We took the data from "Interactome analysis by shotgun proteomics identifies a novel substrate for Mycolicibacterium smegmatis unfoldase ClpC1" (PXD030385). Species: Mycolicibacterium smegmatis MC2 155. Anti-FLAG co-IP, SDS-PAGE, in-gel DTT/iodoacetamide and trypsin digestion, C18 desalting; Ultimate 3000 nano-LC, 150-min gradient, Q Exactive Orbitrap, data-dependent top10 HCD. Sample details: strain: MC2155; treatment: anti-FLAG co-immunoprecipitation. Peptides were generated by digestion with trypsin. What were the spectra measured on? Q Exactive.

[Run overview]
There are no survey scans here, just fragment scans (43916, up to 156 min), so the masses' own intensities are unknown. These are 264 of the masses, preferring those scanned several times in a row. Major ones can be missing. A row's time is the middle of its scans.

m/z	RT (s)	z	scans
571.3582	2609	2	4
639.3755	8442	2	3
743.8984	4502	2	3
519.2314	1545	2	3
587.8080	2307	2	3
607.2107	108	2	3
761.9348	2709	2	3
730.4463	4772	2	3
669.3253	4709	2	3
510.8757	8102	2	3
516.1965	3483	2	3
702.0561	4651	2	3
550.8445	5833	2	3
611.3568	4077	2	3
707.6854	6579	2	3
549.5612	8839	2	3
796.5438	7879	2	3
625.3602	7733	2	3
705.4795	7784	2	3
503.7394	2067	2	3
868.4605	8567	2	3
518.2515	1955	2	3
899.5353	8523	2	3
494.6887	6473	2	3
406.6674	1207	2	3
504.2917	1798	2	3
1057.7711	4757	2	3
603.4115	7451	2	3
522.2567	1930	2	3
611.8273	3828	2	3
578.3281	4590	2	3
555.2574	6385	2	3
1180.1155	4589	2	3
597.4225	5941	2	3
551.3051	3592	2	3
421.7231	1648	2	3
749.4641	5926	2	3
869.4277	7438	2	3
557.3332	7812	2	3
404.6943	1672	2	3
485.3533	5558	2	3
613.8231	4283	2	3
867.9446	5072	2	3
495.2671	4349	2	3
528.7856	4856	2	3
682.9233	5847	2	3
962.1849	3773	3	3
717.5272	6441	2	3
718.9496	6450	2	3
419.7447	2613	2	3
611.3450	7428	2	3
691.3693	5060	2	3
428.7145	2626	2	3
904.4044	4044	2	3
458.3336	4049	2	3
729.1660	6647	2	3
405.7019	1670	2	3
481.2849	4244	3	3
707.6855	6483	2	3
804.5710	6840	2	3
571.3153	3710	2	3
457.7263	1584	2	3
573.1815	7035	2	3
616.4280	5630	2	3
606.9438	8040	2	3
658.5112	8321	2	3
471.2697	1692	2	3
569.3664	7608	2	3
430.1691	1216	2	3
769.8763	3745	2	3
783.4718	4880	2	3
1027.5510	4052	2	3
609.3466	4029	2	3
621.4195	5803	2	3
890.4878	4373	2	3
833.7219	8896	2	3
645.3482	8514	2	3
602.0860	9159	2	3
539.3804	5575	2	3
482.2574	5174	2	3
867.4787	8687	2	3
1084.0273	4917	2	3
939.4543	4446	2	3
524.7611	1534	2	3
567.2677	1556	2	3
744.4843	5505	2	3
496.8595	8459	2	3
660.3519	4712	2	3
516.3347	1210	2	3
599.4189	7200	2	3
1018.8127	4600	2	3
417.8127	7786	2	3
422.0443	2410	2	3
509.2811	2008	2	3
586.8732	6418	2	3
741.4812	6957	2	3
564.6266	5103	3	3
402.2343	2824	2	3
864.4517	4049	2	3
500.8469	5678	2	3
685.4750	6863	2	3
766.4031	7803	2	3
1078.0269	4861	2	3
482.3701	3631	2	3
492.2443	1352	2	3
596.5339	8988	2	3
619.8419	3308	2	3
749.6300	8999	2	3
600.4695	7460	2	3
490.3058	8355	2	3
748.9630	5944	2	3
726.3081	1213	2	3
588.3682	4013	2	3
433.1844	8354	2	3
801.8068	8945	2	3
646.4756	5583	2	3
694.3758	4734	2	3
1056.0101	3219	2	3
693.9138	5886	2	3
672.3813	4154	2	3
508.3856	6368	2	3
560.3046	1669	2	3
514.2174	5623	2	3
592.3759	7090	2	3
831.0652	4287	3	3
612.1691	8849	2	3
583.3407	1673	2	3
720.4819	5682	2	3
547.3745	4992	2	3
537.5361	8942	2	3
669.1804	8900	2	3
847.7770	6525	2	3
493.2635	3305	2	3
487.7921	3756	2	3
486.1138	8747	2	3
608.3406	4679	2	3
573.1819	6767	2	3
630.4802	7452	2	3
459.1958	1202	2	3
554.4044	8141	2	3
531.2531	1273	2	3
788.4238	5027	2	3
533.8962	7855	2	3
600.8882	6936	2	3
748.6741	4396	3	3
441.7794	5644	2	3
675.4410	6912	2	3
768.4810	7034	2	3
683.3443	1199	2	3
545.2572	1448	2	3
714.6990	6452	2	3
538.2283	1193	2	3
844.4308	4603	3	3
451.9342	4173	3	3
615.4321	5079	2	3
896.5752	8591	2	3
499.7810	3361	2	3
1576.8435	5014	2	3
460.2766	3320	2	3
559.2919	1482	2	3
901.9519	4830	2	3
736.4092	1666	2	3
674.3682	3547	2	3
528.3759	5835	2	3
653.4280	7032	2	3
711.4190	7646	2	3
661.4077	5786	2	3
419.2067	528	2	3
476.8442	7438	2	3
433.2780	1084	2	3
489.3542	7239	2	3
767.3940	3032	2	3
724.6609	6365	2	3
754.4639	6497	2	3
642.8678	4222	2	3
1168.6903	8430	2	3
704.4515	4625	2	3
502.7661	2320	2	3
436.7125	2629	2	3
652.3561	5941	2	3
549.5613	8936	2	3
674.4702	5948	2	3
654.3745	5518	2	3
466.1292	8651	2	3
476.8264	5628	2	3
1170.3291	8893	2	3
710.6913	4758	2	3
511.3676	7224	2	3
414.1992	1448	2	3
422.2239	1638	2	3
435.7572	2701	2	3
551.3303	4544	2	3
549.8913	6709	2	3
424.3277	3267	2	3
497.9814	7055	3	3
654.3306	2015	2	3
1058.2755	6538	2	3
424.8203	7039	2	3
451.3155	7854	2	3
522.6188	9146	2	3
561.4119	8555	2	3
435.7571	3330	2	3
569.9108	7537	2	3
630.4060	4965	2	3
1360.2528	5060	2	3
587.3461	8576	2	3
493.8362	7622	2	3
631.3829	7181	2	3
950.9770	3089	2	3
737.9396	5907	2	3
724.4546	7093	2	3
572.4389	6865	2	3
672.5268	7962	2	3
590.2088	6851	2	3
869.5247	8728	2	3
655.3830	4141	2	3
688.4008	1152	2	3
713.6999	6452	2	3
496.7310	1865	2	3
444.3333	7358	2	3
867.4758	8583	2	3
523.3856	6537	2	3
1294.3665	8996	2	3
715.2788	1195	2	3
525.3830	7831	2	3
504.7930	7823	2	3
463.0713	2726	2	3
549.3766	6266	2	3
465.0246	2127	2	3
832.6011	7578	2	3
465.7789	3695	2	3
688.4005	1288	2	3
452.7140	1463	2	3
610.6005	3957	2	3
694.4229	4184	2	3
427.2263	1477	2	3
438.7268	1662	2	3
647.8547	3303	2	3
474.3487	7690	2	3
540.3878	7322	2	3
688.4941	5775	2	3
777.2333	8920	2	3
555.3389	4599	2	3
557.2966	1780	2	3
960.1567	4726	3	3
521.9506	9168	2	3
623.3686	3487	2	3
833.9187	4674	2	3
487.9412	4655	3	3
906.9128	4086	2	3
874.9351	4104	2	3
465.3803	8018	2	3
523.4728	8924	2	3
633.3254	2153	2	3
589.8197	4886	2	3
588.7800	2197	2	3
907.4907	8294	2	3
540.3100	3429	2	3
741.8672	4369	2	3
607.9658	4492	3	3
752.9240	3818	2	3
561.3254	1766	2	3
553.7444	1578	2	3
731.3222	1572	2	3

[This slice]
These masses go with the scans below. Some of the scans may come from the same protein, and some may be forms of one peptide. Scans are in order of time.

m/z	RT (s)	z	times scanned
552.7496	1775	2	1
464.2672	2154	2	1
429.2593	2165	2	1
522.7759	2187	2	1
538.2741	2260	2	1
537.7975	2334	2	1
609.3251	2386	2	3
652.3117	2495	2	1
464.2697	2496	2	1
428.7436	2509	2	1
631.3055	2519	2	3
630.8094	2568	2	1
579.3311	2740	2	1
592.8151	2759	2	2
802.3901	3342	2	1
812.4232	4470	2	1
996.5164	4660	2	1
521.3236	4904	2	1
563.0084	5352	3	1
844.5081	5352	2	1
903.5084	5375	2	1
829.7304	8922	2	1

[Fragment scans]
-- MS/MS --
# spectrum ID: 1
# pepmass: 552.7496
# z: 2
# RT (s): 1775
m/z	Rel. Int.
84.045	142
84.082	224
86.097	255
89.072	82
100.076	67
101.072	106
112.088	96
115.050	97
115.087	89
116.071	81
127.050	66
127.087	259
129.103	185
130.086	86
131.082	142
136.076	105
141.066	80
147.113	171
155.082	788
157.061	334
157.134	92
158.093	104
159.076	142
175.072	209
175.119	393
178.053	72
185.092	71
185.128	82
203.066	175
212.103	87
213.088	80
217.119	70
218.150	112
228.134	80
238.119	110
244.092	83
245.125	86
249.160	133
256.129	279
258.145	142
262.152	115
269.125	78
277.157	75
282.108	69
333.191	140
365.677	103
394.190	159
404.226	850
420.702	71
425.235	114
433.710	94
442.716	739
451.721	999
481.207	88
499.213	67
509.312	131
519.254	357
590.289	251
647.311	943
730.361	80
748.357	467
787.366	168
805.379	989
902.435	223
Rank 1: SDPGTGADAASR
Estimated confidence: 99%
From: ABC-type transport system periplasmic substrate-binding protein (MSMEG_1216, A0QRS0)
Peaks accounted for: 112.088 is imm R-NH3 | 127.087 is PG-CO internal | 131.082 is GT-CO internal | 141.066 is GT-H2O internal | 155.082 is PG internal | 158.093 is y1-NH3 | 159.076 is GT internal | 175.072 is a2 | 175.119 is y1 | 185.092 is DP-CO internal | 203.066 is b2 | 213.088 is DP internal | 238.119 is PGT-H2O internal | 244.092 is GAD internal | 245.125 is y2-NH3 | 256.129 is PGT internal | 262.152 is y2 | 282.108 is b3-H2O | 333.191 is y3 | 365.677 is y8-H2O++ | 394.190 is y9-H2O++ | 404.226 is y4 | 442.716 is y10-H2O++ | 451.721 is y10++ | 499.213 is PGTGAD internal | 519.254 is y5 | 590.289 is y6 | 647.311 is y7 | 748.357 is y8 | 787.366 is y9-H2O | 805.379 is y9 | 902.435 is y10

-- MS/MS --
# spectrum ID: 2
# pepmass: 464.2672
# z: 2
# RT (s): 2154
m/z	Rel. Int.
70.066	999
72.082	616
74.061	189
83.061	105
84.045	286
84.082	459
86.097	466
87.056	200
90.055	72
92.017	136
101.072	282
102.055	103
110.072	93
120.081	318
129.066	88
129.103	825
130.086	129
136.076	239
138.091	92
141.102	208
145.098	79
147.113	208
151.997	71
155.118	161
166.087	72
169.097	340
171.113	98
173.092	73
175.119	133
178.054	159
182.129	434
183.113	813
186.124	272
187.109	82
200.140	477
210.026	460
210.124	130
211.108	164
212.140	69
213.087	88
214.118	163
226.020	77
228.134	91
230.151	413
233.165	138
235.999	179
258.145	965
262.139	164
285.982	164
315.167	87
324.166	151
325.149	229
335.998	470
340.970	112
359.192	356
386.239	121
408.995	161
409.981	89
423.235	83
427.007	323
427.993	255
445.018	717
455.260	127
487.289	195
Rank 1: QVNVTKPAA
Estimated confidence: 99%
From: Lipoarabinomannan carrier protein LprG (lprG, A0QWU8)
Peaks accounted for: 70.066 is imm P | 72.082 is imm V | 74.061 is imm T | 84.045 is imm Q-NH3 | 84.082 is imm K-NH3 | 87.056 is imm N | 90.055 is y1 | 101.072 is a1 | 200.140 is a2 | 210.124 is b2-H2O | 211.108 is b2-NH3 | 228.134 is b2 | 258.145 is y3 | 315.167 is NVT internal | 324.166 is b3-H2O | 325.149 is b3-NH3 | 386.239 is y4 | 423.235 is b4-H2O | 455.260 is prec-H2O++ | 487.289 is y5

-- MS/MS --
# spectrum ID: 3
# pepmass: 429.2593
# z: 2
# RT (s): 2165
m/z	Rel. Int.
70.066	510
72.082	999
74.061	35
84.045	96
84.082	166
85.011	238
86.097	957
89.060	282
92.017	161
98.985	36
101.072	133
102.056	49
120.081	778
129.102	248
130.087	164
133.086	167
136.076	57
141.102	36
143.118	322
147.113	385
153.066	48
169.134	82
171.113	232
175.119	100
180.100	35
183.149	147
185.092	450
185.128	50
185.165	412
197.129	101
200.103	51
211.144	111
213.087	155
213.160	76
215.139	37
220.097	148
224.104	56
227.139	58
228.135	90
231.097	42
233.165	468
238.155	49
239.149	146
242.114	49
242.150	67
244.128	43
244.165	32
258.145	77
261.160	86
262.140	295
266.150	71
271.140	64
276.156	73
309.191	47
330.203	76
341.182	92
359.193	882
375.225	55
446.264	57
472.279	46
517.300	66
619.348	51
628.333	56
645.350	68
Rank 1: VLQAAVEK
Estimated confidence: 99%
From: ABC-type transport system periplasmic substrate-binding protein (MSMEG_1216, A0QRS0)
Peaks accounted for: 72.082 is imm V | 84.045 is imm E-H2O | 84.082 is imm K-NH3 | 86.097 is imm L/I | 101.072 is imm Q | 102.056 is imm E | 129.102 is y1-H2O | 130.087 is y1-NH3 | 147.113 is y1 | 185.165 is a2 | 213.160 is b2 | 242.150 is AAV internal | 258.145 is y2-H2O | 271.140 is QAA internal | 276.156 is y2 | 375.225 is y3 | 446.264 is y4 | 517.300 is y5 | 628.333 is y6-NH3 | 645.350 is y6

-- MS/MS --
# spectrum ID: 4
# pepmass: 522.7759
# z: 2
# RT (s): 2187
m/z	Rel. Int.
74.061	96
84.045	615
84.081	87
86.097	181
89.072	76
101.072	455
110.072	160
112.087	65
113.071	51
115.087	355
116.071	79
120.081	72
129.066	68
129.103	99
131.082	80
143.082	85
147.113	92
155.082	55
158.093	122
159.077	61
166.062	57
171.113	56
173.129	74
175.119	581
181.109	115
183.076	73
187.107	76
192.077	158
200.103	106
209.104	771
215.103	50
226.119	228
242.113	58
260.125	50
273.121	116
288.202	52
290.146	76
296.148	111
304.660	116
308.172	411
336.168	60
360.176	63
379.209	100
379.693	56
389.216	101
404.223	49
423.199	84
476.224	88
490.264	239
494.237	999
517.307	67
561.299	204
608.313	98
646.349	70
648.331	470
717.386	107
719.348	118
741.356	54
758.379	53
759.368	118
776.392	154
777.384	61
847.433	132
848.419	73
Rank 1: AAGQAELASAR
Estimated confidence: 99%
From: YhaN AAA domain-containing protein (MSMEG_5002, A0R266)
Peaks accounted for: 84.045 is imm E-H2O | 86.097 is imm L/I | 101.072 is imm Q | 112.087 is imm R-NH3 | 115.087 is a2 | 143.082 is b2 | 158.093 is y1-NH3 | 175.119 is y1 | 200.103 is b3 | 404.223 is y4 | 517.307 is y5 | 646.349 is y6 | 717.386 is y7
Another precursor seems to contribute: AHVADPQAQSATVDR/3 at m/z 522.59, with 209.104 is b2 | 290.146 is y2 | 308.172 is b3 | 379.209 is b4 | 389.216 is y3 | 490.264 is y4 | 494.237 is b5 | 561.299 is y5 | 648.331 is y6 | 719.348 is b7 | 776.392 is y7

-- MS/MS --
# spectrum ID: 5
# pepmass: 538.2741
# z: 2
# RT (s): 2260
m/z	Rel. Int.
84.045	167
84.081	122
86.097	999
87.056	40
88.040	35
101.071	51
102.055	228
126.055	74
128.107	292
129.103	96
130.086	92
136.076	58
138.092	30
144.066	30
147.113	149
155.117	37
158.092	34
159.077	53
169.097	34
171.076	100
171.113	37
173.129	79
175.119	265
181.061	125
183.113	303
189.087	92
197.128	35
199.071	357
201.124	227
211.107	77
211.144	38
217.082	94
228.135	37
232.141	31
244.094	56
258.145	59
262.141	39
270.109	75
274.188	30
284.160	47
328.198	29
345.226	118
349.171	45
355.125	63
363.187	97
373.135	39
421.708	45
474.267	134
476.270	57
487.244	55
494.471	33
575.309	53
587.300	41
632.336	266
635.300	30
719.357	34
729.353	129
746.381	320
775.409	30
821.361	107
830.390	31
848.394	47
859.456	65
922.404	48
Rank 1: ESINGTEAVR
Estimated confidence: 99%
From: Lipoarabinomannan carrier protein LprG (lprG, A0QWU8)
Peaks accounted for: 84.045 is imm E-H2O | 86.097 is imm L/I | 87.056 is imm N | 102.055 is a1 | 158.092 is y1-NH3 | 159.077 is GT internal | 171.113 is AV internal | 173.129 is SI-CO internal | 175.119 is y1 | 183.113 is SI-H2O internal | 189.087 is a2 | 199.071 is b2-H2O | 201.124 is SI internal | 217.082 is b2 | 228.135 is IN internal | 274.188 is y2 | 328.198 is y3-NH3 | 345.226 is y3 | 474.267 is y4 | 575.309 is y5 | 632.336 is y6 | 729.353 is y7-NH3 | 746.381 is y7 | 859.456 is y8

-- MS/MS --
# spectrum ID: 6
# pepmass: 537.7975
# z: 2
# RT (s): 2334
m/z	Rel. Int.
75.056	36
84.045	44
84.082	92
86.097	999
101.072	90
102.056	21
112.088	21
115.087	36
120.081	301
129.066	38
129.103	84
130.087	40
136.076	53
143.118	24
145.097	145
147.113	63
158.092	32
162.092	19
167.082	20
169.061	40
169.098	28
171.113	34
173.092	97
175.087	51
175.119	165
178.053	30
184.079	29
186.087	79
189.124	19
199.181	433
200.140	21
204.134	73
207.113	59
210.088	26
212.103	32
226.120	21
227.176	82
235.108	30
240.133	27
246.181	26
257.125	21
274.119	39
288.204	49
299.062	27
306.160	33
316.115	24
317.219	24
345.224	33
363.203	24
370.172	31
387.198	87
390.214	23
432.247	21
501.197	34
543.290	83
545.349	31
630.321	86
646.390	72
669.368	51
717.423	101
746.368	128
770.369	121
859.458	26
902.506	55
Rank 1: TAGQATSLAVR
Estimated confidence: 99%
From: CBS domain protein (MSMEG_4495, A0R0S9)
Peaks accounted for: 84.045 is imm Q-NH3 | 86.097 is imm L/I | 101.072 is imm Q | 112.088 is imm R-NH3 | 145.097 is a2 | 158.092 is y1-NH3 | 173.092 is b2 | 175.119 is y1 | 212.103 is b3-H2O | 257.125 is AGQ internal | 345.224 is y3 | 646.390 is y6 | 717.423 is y7 | 902.506 is y9

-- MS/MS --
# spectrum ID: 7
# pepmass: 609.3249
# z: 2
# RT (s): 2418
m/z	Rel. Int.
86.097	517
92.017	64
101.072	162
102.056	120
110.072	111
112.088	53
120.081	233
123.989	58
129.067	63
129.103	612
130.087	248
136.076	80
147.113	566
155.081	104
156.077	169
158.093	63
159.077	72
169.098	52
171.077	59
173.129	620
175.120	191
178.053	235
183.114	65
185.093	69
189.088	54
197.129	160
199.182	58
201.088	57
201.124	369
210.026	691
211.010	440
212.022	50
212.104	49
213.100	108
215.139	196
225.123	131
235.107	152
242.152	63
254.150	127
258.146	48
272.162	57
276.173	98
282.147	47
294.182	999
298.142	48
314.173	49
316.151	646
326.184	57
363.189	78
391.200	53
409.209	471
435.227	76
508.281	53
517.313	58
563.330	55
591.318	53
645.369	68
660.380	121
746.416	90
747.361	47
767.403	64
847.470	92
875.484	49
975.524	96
Rank 1: ELGATTQAAVTR
Estimated confidence: 85%
From: ATP-dependent helicase HrpA (MSMEI_6410, I7GFY2)
Peaks accounted for: 86.097 is imm L/I | 101.072 is imm Q | 102.056 is a1 | 112.088 is imm R-NH3 | 158.093 is y1-NH3 | 175.120 is y1 | 215.139 is a2 | 225.123 is b2-H2O | 272.162 is a3 | 282.147 is b3-H2O | 517.313 is y5 | 645.369 is y6 | 746.416 is y7 | 847.470 is y8 | 975.524 is y10

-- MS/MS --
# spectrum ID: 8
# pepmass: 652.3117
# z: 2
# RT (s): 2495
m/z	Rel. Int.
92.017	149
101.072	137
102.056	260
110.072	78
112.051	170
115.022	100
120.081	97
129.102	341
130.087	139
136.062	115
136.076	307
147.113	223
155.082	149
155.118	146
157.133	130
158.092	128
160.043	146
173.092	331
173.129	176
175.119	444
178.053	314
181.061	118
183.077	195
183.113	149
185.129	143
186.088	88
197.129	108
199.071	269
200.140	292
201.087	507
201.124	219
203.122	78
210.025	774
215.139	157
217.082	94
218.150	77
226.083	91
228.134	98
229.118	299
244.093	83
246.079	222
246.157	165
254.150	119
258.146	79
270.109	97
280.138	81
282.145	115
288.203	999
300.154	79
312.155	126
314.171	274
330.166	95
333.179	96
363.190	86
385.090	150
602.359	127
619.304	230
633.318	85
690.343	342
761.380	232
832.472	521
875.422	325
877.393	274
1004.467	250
Rank 1: EAVENAASEDIR
Estimated confidence: 99%
From: Enoyl-CoA hydratase (MSMEG_5639, A0R3Y5)
Peaks accounted for: 102.056 is a1 | 158.092 is y1-NH3 | 173.092 is a2 | 175.119 is y1 | 183.077 is b2-H2O | 201.087 is b2 | 282.145 is b3-H2O | 288.203 is y2 | 300.154 is b3 | 619.304 is y5 | 690.343 is y6 | 761.380 is y7 | 875.422 is y8 | 1004.467 is y9

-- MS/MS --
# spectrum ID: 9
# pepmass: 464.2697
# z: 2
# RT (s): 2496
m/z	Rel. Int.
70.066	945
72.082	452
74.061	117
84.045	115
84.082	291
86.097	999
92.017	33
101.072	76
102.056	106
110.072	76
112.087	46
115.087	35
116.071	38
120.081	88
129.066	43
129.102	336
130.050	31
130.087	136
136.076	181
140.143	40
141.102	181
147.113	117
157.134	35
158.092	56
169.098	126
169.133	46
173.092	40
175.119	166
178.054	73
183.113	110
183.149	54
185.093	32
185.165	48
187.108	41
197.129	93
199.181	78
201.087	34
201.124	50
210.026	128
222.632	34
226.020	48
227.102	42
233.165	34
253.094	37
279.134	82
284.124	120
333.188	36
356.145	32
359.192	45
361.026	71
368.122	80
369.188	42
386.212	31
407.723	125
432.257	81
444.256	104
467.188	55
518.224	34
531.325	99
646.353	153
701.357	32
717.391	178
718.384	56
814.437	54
Rank 1: IPADVVSAR
Estimated confidence: 99%
From: ATP-dependent helicase HrpA (MSMEI_6410, I7GFY2)
Peaks accounted for: 70.066 is imm P | 72.082 is imm V | 86.097 is imm L/I | 112.087 is imm R-NH3 | 141.102 is PA-CO internal | 158.092 is y1-NH3 | 169.098 is PA internal | 175.119 is y1 | 183.149 is a2 | 187.108 is VS internal | 284.124 is PAD internal | 333.188 is y3 | 407.723 is y8++ | 432.257 is y4 | 531.325 is y5 | 646.353 is y6 | 717.391 is y7 | 814.437 is y8

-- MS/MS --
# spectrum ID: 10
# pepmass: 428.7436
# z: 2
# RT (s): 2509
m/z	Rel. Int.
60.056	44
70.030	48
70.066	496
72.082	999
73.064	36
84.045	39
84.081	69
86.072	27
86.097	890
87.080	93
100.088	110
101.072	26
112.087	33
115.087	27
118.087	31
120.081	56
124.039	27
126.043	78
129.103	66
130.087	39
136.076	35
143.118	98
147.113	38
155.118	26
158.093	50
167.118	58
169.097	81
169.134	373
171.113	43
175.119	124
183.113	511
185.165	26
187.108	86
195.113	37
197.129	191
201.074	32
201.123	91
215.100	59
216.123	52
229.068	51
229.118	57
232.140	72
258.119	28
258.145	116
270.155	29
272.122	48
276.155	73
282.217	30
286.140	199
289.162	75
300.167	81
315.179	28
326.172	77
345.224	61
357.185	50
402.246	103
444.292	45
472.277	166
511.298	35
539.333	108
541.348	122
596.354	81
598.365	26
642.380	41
Rank 1: VDGLPVEK
Estimated confidence: 95%
From: Lipoarabinomannan carrier protein LprG (lprG, A0QWU8)
Peaks accounted for: 70.066 is imm P | 72.082 is imm V | 84.045 is imm E-H2O | 84.081 is imm K-NH3 | 86.097 is imm L/I | 129.103 is y1-H2O | 130.087 is y1-NH3 | 143.118 is GL-CO internal | 147.113 is y1 | 169.134 is PV-CO internal | 171.113 is GL internal | 187.108 is a2 | 197.129 is PV internal | 201.123 is VE-CO internal | 215.100 is b2 | 229.118 is VE internal | 258.145 is y2-H2O | 272.122 is b3 | 276.155 is y2 | 286.140 is DGL internal | 326.172 is PVE internal | 472.277 is y4 | 642.380 is y6

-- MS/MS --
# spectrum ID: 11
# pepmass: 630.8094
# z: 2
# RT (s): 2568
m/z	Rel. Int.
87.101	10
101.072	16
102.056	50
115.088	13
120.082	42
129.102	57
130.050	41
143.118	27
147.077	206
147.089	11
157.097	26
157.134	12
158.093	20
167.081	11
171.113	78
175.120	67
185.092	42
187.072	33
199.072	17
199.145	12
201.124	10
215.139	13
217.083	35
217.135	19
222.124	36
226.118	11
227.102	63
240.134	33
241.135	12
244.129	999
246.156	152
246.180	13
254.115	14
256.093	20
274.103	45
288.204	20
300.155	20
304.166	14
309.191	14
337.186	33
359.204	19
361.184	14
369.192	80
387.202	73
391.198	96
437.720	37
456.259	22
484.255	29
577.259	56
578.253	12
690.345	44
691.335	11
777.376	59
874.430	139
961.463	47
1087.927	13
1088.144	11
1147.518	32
Rank 1: LGESPSLSEDAR
Estimated confidence: 99%
From: ABC-type transport system periplasmic substrate-binding protein (MSMEG_1216, A0QRS0)
Peaks accounted for: 102.056 is imm E | 143.118 is a2 | 158.093 is y1-NH3 | 171.113 is b2 | 175.120 is y1 | 246.156 is y2 | 256.093 is GES-H2O internal | 274.103 is GES internal | 300.155 is b3 | 361.184 is y3 | 437.720 is y8++ | 577.259 is y5 | 690.345 is y6 | 777.376 is y7 | 874.430 is y8 | 961.463 is y9 | 1147.518 is y11

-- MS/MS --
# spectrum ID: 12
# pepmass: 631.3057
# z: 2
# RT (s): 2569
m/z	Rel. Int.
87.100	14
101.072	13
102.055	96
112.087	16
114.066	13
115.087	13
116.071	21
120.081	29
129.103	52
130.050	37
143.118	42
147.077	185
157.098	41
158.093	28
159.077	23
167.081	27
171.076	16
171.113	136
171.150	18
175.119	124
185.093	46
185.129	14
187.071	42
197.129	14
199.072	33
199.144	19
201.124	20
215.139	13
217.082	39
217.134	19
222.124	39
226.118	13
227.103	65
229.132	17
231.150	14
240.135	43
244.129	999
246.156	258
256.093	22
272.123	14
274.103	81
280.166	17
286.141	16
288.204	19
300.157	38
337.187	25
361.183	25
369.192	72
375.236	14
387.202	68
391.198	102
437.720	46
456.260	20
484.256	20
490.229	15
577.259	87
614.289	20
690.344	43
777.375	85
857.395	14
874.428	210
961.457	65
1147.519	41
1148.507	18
Rank 1: LGESPSLSEDAR via the M+1 peak
Estimated confidence: 90%
From: ABC-type transport system periplasmic substrate-binding protein (MSMEG_1216, A0QRS0)
Peaks accounted for: 102.055 is imm E | 112.087 is imm R-NH3 | 143.118 is a2 | 158.093 is y1-NH3 | 171.113 is b2 | 175.119 is y1 | 229.132 is y2-NH3 | 246.156 is y2 | 256.093 is GES-H2O internal | 272.123 is SPS internal | 274.103 is GES internal | 300.157 is b3 | 361.183 is y3 | 437.720 is y8++ | 490.229 is y4 | 577.259 is y5 | 690.344 is y6 | 777.375 is y7 | 857.395 is y8-NH3 | 874.428 is y8 | 961.457 is y9 | 1147.519 is y11

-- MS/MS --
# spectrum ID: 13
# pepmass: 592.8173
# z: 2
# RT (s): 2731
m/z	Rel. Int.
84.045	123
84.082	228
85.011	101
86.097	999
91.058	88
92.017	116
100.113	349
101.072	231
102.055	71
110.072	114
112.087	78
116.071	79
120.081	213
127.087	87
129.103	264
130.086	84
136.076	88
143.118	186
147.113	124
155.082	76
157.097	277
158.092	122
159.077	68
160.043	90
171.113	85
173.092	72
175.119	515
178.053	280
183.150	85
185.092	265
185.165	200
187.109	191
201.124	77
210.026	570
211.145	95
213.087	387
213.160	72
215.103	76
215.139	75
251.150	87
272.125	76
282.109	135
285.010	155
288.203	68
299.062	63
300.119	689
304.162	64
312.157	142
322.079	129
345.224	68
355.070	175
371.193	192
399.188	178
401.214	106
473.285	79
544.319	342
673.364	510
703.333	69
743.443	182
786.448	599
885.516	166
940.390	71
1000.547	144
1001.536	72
Rank 1: SPDVIEAQVAR
Estimated confidence: 99%
From: Enoyl-CoA hydratase (MSMEG_5639, A0R3Y5)
Peaks accounted for: 84.045 is imm E-H2O | 86.097 is imm L/I | 101.072 is imm Q | 102.055 is imm E | 112.087 is imm R-NH3 | 143.118 is VA-CO internal | 157.097 is a2 | 158.092 is y1-NH3 | 171.113 is VA internal | 175.119 is y1 | 185.092 is b2 | 185.165 is VI-CO internal | 187.109 is DV-CO internal | 213.087 is PD internal | 213.160 is VI internal | 215.103 is DV internal | 272.125 is a3 | 282.109 is b3-H2O | 300.119 is b3 | 312.157 is PDV internal | 345.224 is y3 | 371.193 is a4 | 399.188 is b4 | 473.285 is y4 | 544.319 is y5 | 673.364 is y6 | 786.448 is y7 | 885.516 is y8 | 1000.547 is y9

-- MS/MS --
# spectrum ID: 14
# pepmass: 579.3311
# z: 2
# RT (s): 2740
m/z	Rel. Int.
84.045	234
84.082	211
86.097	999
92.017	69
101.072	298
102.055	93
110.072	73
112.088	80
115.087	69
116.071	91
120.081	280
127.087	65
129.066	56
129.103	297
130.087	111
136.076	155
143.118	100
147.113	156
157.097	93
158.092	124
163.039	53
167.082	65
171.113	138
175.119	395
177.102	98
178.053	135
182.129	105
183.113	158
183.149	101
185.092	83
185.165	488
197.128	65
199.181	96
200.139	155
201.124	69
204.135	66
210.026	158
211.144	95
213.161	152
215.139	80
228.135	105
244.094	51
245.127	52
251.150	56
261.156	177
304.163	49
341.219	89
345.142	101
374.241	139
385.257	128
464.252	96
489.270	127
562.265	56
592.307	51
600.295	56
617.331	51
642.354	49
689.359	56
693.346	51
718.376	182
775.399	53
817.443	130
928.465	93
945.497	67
Rank 1: LVQVTQDLGGK
Estimated confidence: 99%
From: Polysaccharide biosynthesis protein (MSMEI_5809, I7G9G4)
Peaks accounted for: 84.045 is imm Q-NH3 | 84.082 is imm K-NH3 | 86.097 is imm L/I | 101.072 is imm Q | 129.103 is y1-H2O | 130.087 is y1-NH3 | 147.113 is y1 | 185.165 is a2 | 204.135 is y2 | 213.161 is b2 | 228.135 is LGG internal | 261.156 is y3 | 341.219 is b3 | 345.142 is TQD internal | 374.241 is y4 | 464.252 is y9-H2O++ | 489.270 is y5 | 600.295 is y6-NH3 | 617.331 is y6 | 718.376 is y7 | 817.443 is y8 | 928.465 is y9-NH3 | 945.497 is y9

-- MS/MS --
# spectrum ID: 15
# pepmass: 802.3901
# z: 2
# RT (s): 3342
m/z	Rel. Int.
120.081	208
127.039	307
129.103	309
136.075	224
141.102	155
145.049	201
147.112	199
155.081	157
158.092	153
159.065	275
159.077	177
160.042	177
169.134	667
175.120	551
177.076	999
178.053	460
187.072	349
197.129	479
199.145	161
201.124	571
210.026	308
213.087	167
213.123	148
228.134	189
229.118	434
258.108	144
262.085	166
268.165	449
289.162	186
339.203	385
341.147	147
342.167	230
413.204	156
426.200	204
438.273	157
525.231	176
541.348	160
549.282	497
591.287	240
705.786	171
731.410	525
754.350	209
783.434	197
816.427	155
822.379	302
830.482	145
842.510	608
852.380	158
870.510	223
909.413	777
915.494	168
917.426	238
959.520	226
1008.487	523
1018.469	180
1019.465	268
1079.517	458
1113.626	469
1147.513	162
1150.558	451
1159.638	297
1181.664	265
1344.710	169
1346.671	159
Rank 1: DLVQQTYYSTNGGR via the M+2 peak
Estimated confidence: 80%
From: CBS domain protein (MSMEG_4495, A0R0S9), if the peptide is right
Peaks accounted for: 136.075 is imm Y | 158.092 is y1-NH3 | 175.120 is y1 | 201.124 is a2 | 229.118 is b2 | 289.162 is y3 | 591.287 is y6 | 754.350 is y7 | 917.426 is y8 | 1018.469 is y9 | 1019.465 is y9 M+1

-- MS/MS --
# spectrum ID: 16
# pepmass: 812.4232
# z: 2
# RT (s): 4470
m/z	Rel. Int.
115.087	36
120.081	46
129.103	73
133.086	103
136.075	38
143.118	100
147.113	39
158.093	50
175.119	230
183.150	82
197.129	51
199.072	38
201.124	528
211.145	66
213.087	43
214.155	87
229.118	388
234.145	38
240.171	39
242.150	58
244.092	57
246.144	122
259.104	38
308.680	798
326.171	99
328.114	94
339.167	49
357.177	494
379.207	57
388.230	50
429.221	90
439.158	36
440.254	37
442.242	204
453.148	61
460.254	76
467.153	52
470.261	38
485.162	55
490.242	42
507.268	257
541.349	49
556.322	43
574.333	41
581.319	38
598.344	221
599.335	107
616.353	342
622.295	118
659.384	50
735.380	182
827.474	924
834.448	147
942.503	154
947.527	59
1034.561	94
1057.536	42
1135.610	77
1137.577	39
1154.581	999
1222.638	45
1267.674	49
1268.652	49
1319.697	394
Rank 1: DLQIPDDPASAIAAAR
Estimated confidence: 99%
From: LGFP repeat protein (MSMEG_2739, A0QVY4)
Peaks accounted for: 158.093 is y1-NH3 | 175.119 is y1 | 183.150 is IP-CO internal | 201.124 is a2 | 211.145 is IP internal | 213.087 is PD internal | 214.155 is LQ-CO internal | 229.118 is b2 | 242.150 is LQ internal | 326.171 is IPD internal | 328.114 is PDD internal | 339.167 is b3-H2O | 357.177 is b3 | 388.230 is y4 | 440.254 is PASAI internal | 470.261 is b4 | 659.384 is y7 | 827.474 is y9 | 942.503 is y10 | 1057.536 is y11 | 1154.581 is y12 | 1267.674 is y13

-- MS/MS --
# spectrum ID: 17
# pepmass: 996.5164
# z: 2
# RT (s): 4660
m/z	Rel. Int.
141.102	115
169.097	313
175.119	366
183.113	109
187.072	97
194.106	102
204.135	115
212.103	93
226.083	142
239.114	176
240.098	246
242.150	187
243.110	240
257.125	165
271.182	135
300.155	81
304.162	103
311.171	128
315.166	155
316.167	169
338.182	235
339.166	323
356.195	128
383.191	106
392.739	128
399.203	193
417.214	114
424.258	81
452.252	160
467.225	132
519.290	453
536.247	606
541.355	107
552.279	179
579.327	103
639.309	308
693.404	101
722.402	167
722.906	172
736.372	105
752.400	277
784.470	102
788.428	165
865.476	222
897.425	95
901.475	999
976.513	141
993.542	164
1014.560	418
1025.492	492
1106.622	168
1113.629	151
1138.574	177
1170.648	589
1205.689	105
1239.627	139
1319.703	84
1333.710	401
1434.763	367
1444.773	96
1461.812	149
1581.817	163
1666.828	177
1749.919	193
Rank 1: NQPAFTYGVIPAVDTTAAR
Estimated confidence: 99%
From: ABC-type transport system periplasmic substrate-binding protein (MSMEG_1216, A0QRS0)
Peaks accounted for: 175.119 is y1 | 226.083 is b2-NH3 | 243.110 is b2 | 316.167 is PAF internal | 383.191 is PAVD internal | 417.214 is PAFT internal | 519.290 is y5 | 901.475 is y9 | 1014.560 is y10 | 1113.629 is y11 | 1170.648 is y12 | 1333.710 is y13 | 1434.763 is y14 | 1581.817 is y15 | 1749.919 is y17

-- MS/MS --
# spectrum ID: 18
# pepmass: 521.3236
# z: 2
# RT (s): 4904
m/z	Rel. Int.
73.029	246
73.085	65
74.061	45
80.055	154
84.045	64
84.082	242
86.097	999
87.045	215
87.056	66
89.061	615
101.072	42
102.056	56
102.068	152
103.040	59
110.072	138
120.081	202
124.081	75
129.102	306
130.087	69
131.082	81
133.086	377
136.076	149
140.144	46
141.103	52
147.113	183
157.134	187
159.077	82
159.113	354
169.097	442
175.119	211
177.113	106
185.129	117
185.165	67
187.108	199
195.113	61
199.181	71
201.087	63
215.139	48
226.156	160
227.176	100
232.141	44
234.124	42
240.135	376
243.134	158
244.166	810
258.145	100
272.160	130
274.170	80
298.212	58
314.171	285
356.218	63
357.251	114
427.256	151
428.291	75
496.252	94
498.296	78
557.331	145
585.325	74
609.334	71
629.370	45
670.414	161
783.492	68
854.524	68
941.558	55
Rank 1: VSALLEALPK via the M+1 peak
Estimated confidence: 90%
From: Integration host factor (mIHF, A0QWS8)
Peaks accounted for: 84.045 is imm E-H2O | 84.082 is imm K-NH3 | 86.097 is imm L/I | 102.056 is imm E | 129.102 is y1-H2O | 130.087 is y1-NH3 | 131.082 is SA-CO internal | 147.113 is y1 | 157.134 is AL-CO internal | 159.077 is SA internal | 159.113 is a2 | 169.097 is b2-H2O | 185.129 is AL internal | 187.108 is b2 | 199.181 is LL-CO internal | 201.087 is EA internal | 215.139 is LE-CO internal | 226.156 is y2-H2O | 227.176 is LL internal | 240.135 is b3-H2O | 243.134 is LE internal | 244.166 is y2 | 258.145 is b3 | 272.160 is SAL internal | 298.212 is ALL internal | 314.171 is LEA internal | 356.218 is LLE internal | 357.251 is y3 | 427.256 is ALLE internal | 428.291 is y4 | 557.331 is y5 | 670.414 is y6 | 783.492 is y7 | 854.524 is y8 | 941.558 is y9

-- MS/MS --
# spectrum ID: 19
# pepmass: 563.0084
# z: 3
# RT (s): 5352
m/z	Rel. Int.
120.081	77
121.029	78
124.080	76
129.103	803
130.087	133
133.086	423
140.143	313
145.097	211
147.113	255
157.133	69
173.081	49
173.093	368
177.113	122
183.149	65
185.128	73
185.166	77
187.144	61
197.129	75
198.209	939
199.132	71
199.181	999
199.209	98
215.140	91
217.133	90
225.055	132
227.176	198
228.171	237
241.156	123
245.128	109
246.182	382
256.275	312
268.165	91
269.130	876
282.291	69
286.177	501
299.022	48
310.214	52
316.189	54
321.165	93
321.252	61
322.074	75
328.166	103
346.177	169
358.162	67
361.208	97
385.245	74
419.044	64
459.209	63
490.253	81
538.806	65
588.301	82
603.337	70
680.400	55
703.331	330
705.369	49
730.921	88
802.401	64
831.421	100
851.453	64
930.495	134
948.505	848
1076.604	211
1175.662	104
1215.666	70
Rank 1: LITAIVKPFTLEDVK
Estimated confidence: 99%
From: Nitrogen regulatory protein P-II (MSMEG_2426, A0QV28)
Peaks accounted for: 120.081 is imm F | 129.103 is y1-H2O | 130.087 is y1-NH3 | 147.113 is y1 | 199.181 is a2 | 227.176 is b2 | 228.171 is y2-H2O | 246.182 is y2 | 268.165 is ITA-H2O internal | 286.177 is ITA internal | 310.214 is b3-H2O | 328.166 is PFT-H2O internal | 346.177 is PFT internal | 358.162 is LED internal | 361.208 is y3 | 385.245 is TAIV internal | 459.209 is TLED internal | 490.253 is y4 | 538.806 is y9++ | 588.301 is PFTLE internal | 603.337 is y5 | 680.400 is y12++ | 703.331 is PFTLED internal | 730.921 is y13++ | 851.453 is y7 | 930.495 is y8-H2O | 948.505 is y8 | 1076.604 is y9 | 1175.662 is y10

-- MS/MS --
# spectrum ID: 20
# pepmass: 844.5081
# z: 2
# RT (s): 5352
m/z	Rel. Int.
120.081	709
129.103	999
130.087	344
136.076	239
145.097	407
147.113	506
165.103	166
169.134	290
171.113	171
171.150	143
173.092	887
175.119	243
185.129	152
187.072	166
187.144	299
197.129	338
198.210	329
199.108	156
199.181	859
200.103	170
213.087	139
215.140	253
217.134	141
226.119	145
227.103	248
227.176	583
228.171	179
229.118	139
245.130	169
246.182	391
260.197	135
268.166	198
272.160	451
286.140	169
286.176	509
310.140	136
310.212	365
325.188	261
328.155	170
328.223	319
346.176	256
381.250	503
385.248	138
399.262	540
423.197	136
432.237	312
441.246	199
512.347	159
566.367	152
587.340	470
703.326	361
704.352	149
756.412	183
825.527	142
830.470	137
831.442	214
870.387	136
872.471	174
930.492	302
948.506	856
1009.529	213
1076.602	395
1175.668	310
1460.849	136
Rank 1: LITAIVKPFTLEDVK via the M+1 peak
Estimated confidence: 99%
From: Nitrogen regulatory protein P-II (MSMEG_2426, A0QV28)
Peaks accounted for: 120.081 is imm F | 129.103 is y1-H2O | 130.087 is y1-NH3 | 147.113 is y1 | 199.181 is a2 | 227.176 is b2 | 228.171 is y2-H2O | 246.182 is y2 | 268.166 is ITA-H2O internal | 286.176 is ITA internal | 310.212 is b3-H2O | 328.223 is b3 | 346.176 is PFT internal | 381.250 is b4-H2O | 385.248 is TAIV internal | 399.262 is b4 | 512.347 is b5 | 930.492 is y8-H2O | 948.506 is y8 | 1076.602 is y9 | 1175.668 is y10 | 1460.849 is y13

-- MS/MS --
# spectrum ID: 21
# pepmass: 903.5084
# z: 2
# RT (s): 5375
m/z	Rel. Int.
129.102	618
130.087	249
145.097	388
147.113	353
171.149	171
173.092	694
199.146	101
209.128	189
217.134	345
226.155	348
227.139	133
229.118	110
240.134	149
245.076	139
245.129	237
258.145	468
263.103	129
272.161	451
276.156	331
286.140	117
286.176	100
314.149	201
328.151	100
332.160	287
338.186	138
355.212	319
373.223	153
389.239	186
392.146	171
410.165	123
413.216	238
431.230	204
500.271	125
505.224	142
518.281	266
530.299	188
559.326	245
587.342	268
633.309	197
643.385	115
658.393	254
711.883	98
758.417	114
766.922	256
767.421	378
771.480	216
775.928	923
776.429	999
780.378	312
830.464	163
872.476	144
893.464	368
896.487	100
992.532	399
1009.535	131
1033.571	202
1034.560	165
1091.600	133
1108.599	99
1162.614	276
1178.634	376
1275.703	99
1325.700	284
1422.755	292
Rank 1: RKPFWVVLFDEIEK
Estimated confidence: 75%
Peaks accounted for: 129.102 is y1-H2O | 130.087 is y1-NH3 | 147.113 is y1 | 258.145 is y2-H2O | 276.156 is y2 | 373.223 is KPF internal | 389.239 is y3 | 392.146 is FDE internal | 500.271 is y4-H2O | 518.281 is y4 | 633.309 is y5 | 780.378 is y6 | 893.464 is y7 | 992.532 is y8 | 1091.600 is y9

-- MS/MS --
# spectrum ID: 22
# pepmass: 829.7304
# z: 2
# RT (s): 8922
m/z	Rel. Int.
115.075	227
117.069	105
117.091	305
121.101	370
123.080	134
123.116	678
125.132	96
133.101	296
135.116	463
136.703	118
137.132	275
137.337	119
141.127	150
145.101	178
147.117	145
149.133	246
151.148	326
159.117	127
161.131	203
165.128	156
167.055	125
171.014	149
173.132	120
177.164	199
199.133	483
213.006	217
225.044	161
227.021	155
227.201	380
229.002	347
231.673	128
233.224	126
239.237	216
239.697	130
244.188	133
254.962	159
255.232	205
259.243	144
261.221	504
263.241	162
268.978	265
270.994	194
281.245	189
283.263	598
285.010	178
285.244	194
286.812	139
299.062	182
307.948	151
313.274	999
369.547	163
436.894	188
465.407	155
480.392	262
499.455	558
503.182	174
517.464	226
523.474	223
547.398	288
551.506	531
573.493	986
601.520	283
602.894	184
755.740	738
Rank 1: unassigned

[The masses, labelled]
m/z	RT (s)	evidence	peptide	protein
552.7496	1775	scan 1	SDPGTGADAASR	ABC-type transport system periplasmic substrate-binding protein (A0QRS0)
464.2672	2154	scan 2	QVNVTKPAA	lprG
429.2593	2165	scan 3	VLQAAVEK	ABC-type transport system periplasmic substrate-binding protein (A0QRS0)
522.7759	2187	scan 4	AAGQAELASAR	YhaN AAA domain-containing protein (A0R266)
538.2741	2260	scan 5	ESINGTEAVR	lprG
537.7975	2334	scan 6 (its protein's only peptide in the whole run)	TAGQATSLAVR	CBS domain protein (A0R0S9) (rests on one peptide)
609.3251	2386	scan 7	ELGATTQAAVTR	ATP-dependent helicase HrpA (I7GFY2)
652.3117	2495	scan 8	EAVENAASEDIR	Enoyl-CoA hydratase (A0R3Y5)
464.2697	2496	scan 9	IPADVVSAR	ATP-dependent helicase HrpA (I7GFY2)
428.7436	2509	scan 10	VDGLPVEK	lprG
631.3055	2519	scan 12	LGESPSLSEDAR via the M+1 peak	ABC-type transport system periplasmic substrate-binding protein (A0QRS0)
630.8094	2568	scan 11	LGESPSLSEDAR	ABC-type transport system periplasmic substrate-binding protein (A0QRS0)
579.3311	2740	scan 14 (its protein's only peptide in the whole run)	LVQVTQDLGGK	Polysaccharide biosynthesis protein (I7G9G4) (rests on one peptide)
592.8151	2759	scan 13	SPDVIEAQVAR	Enoyl-CoA hydratase (A0R3Y5)
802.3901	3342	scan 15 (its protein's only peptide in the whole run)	DLVQQTYYSTNGGR via the M+2 peak (uncertain)	CBS domain protein (A0R0S9), if the peptide is right (rests on one peptide)
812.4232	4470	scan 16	DLQIPDDPASAIAAAR	LGFP repeat protein (A0QVY4)
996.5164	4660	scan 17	NQPAFTYGVIPAVDTTAAR	ABC-type transport system periplasmic substrate-binding protein (A0QRS0)
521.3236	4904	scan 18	VSALLEALPK via the M+1 peak	mIHF
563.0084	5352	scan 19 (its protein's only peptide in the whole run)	LITAIVKPFTLEDVK	Nitrogen regulatory protein P-II (A0QV28) (rests on one peptide)
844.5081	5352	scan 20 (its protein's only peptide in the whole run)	LITAIVKPFTLEDVK via the M+1 peak	Nitrogen regulatory protein P-II (A0QV28) (rests on one peptide)
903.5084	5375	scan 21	RKPFWVVLFDEIEK (uncertain)	-
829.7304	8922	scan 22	unassigned	-

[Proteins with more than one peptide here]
- Scans 1, 3, 11, 12 and 17: 4 peptides of ABC-type transport system periplasmic substrate-binding protein (MSMEG_1216, A0QRS0). These scans cover residues 103-114, 160-178 and 345-364 of its 431 residues.
- Scans 2, 5 and 10: 3 peptides of Lipoarabinomannan carrier protein LprG (lprG, A0QWU8). These scans cover residues 67-74, 160-169 and 228-236 of its 236 residues.
- Scans 7 and 9: 2 peptides of ATP-dependent helicase HrpA (MSMEI_6410, I7GFY2). These scans cover residues 838-846 and 1174-1185 of its 1330 residues.
- Scans 8 and 13: 2 peptides of Enoyl-CoA hydratase (MSMEG_5639, A0R3Y5). These scans cover residues 34-45 and 222-232 of its 243 residues.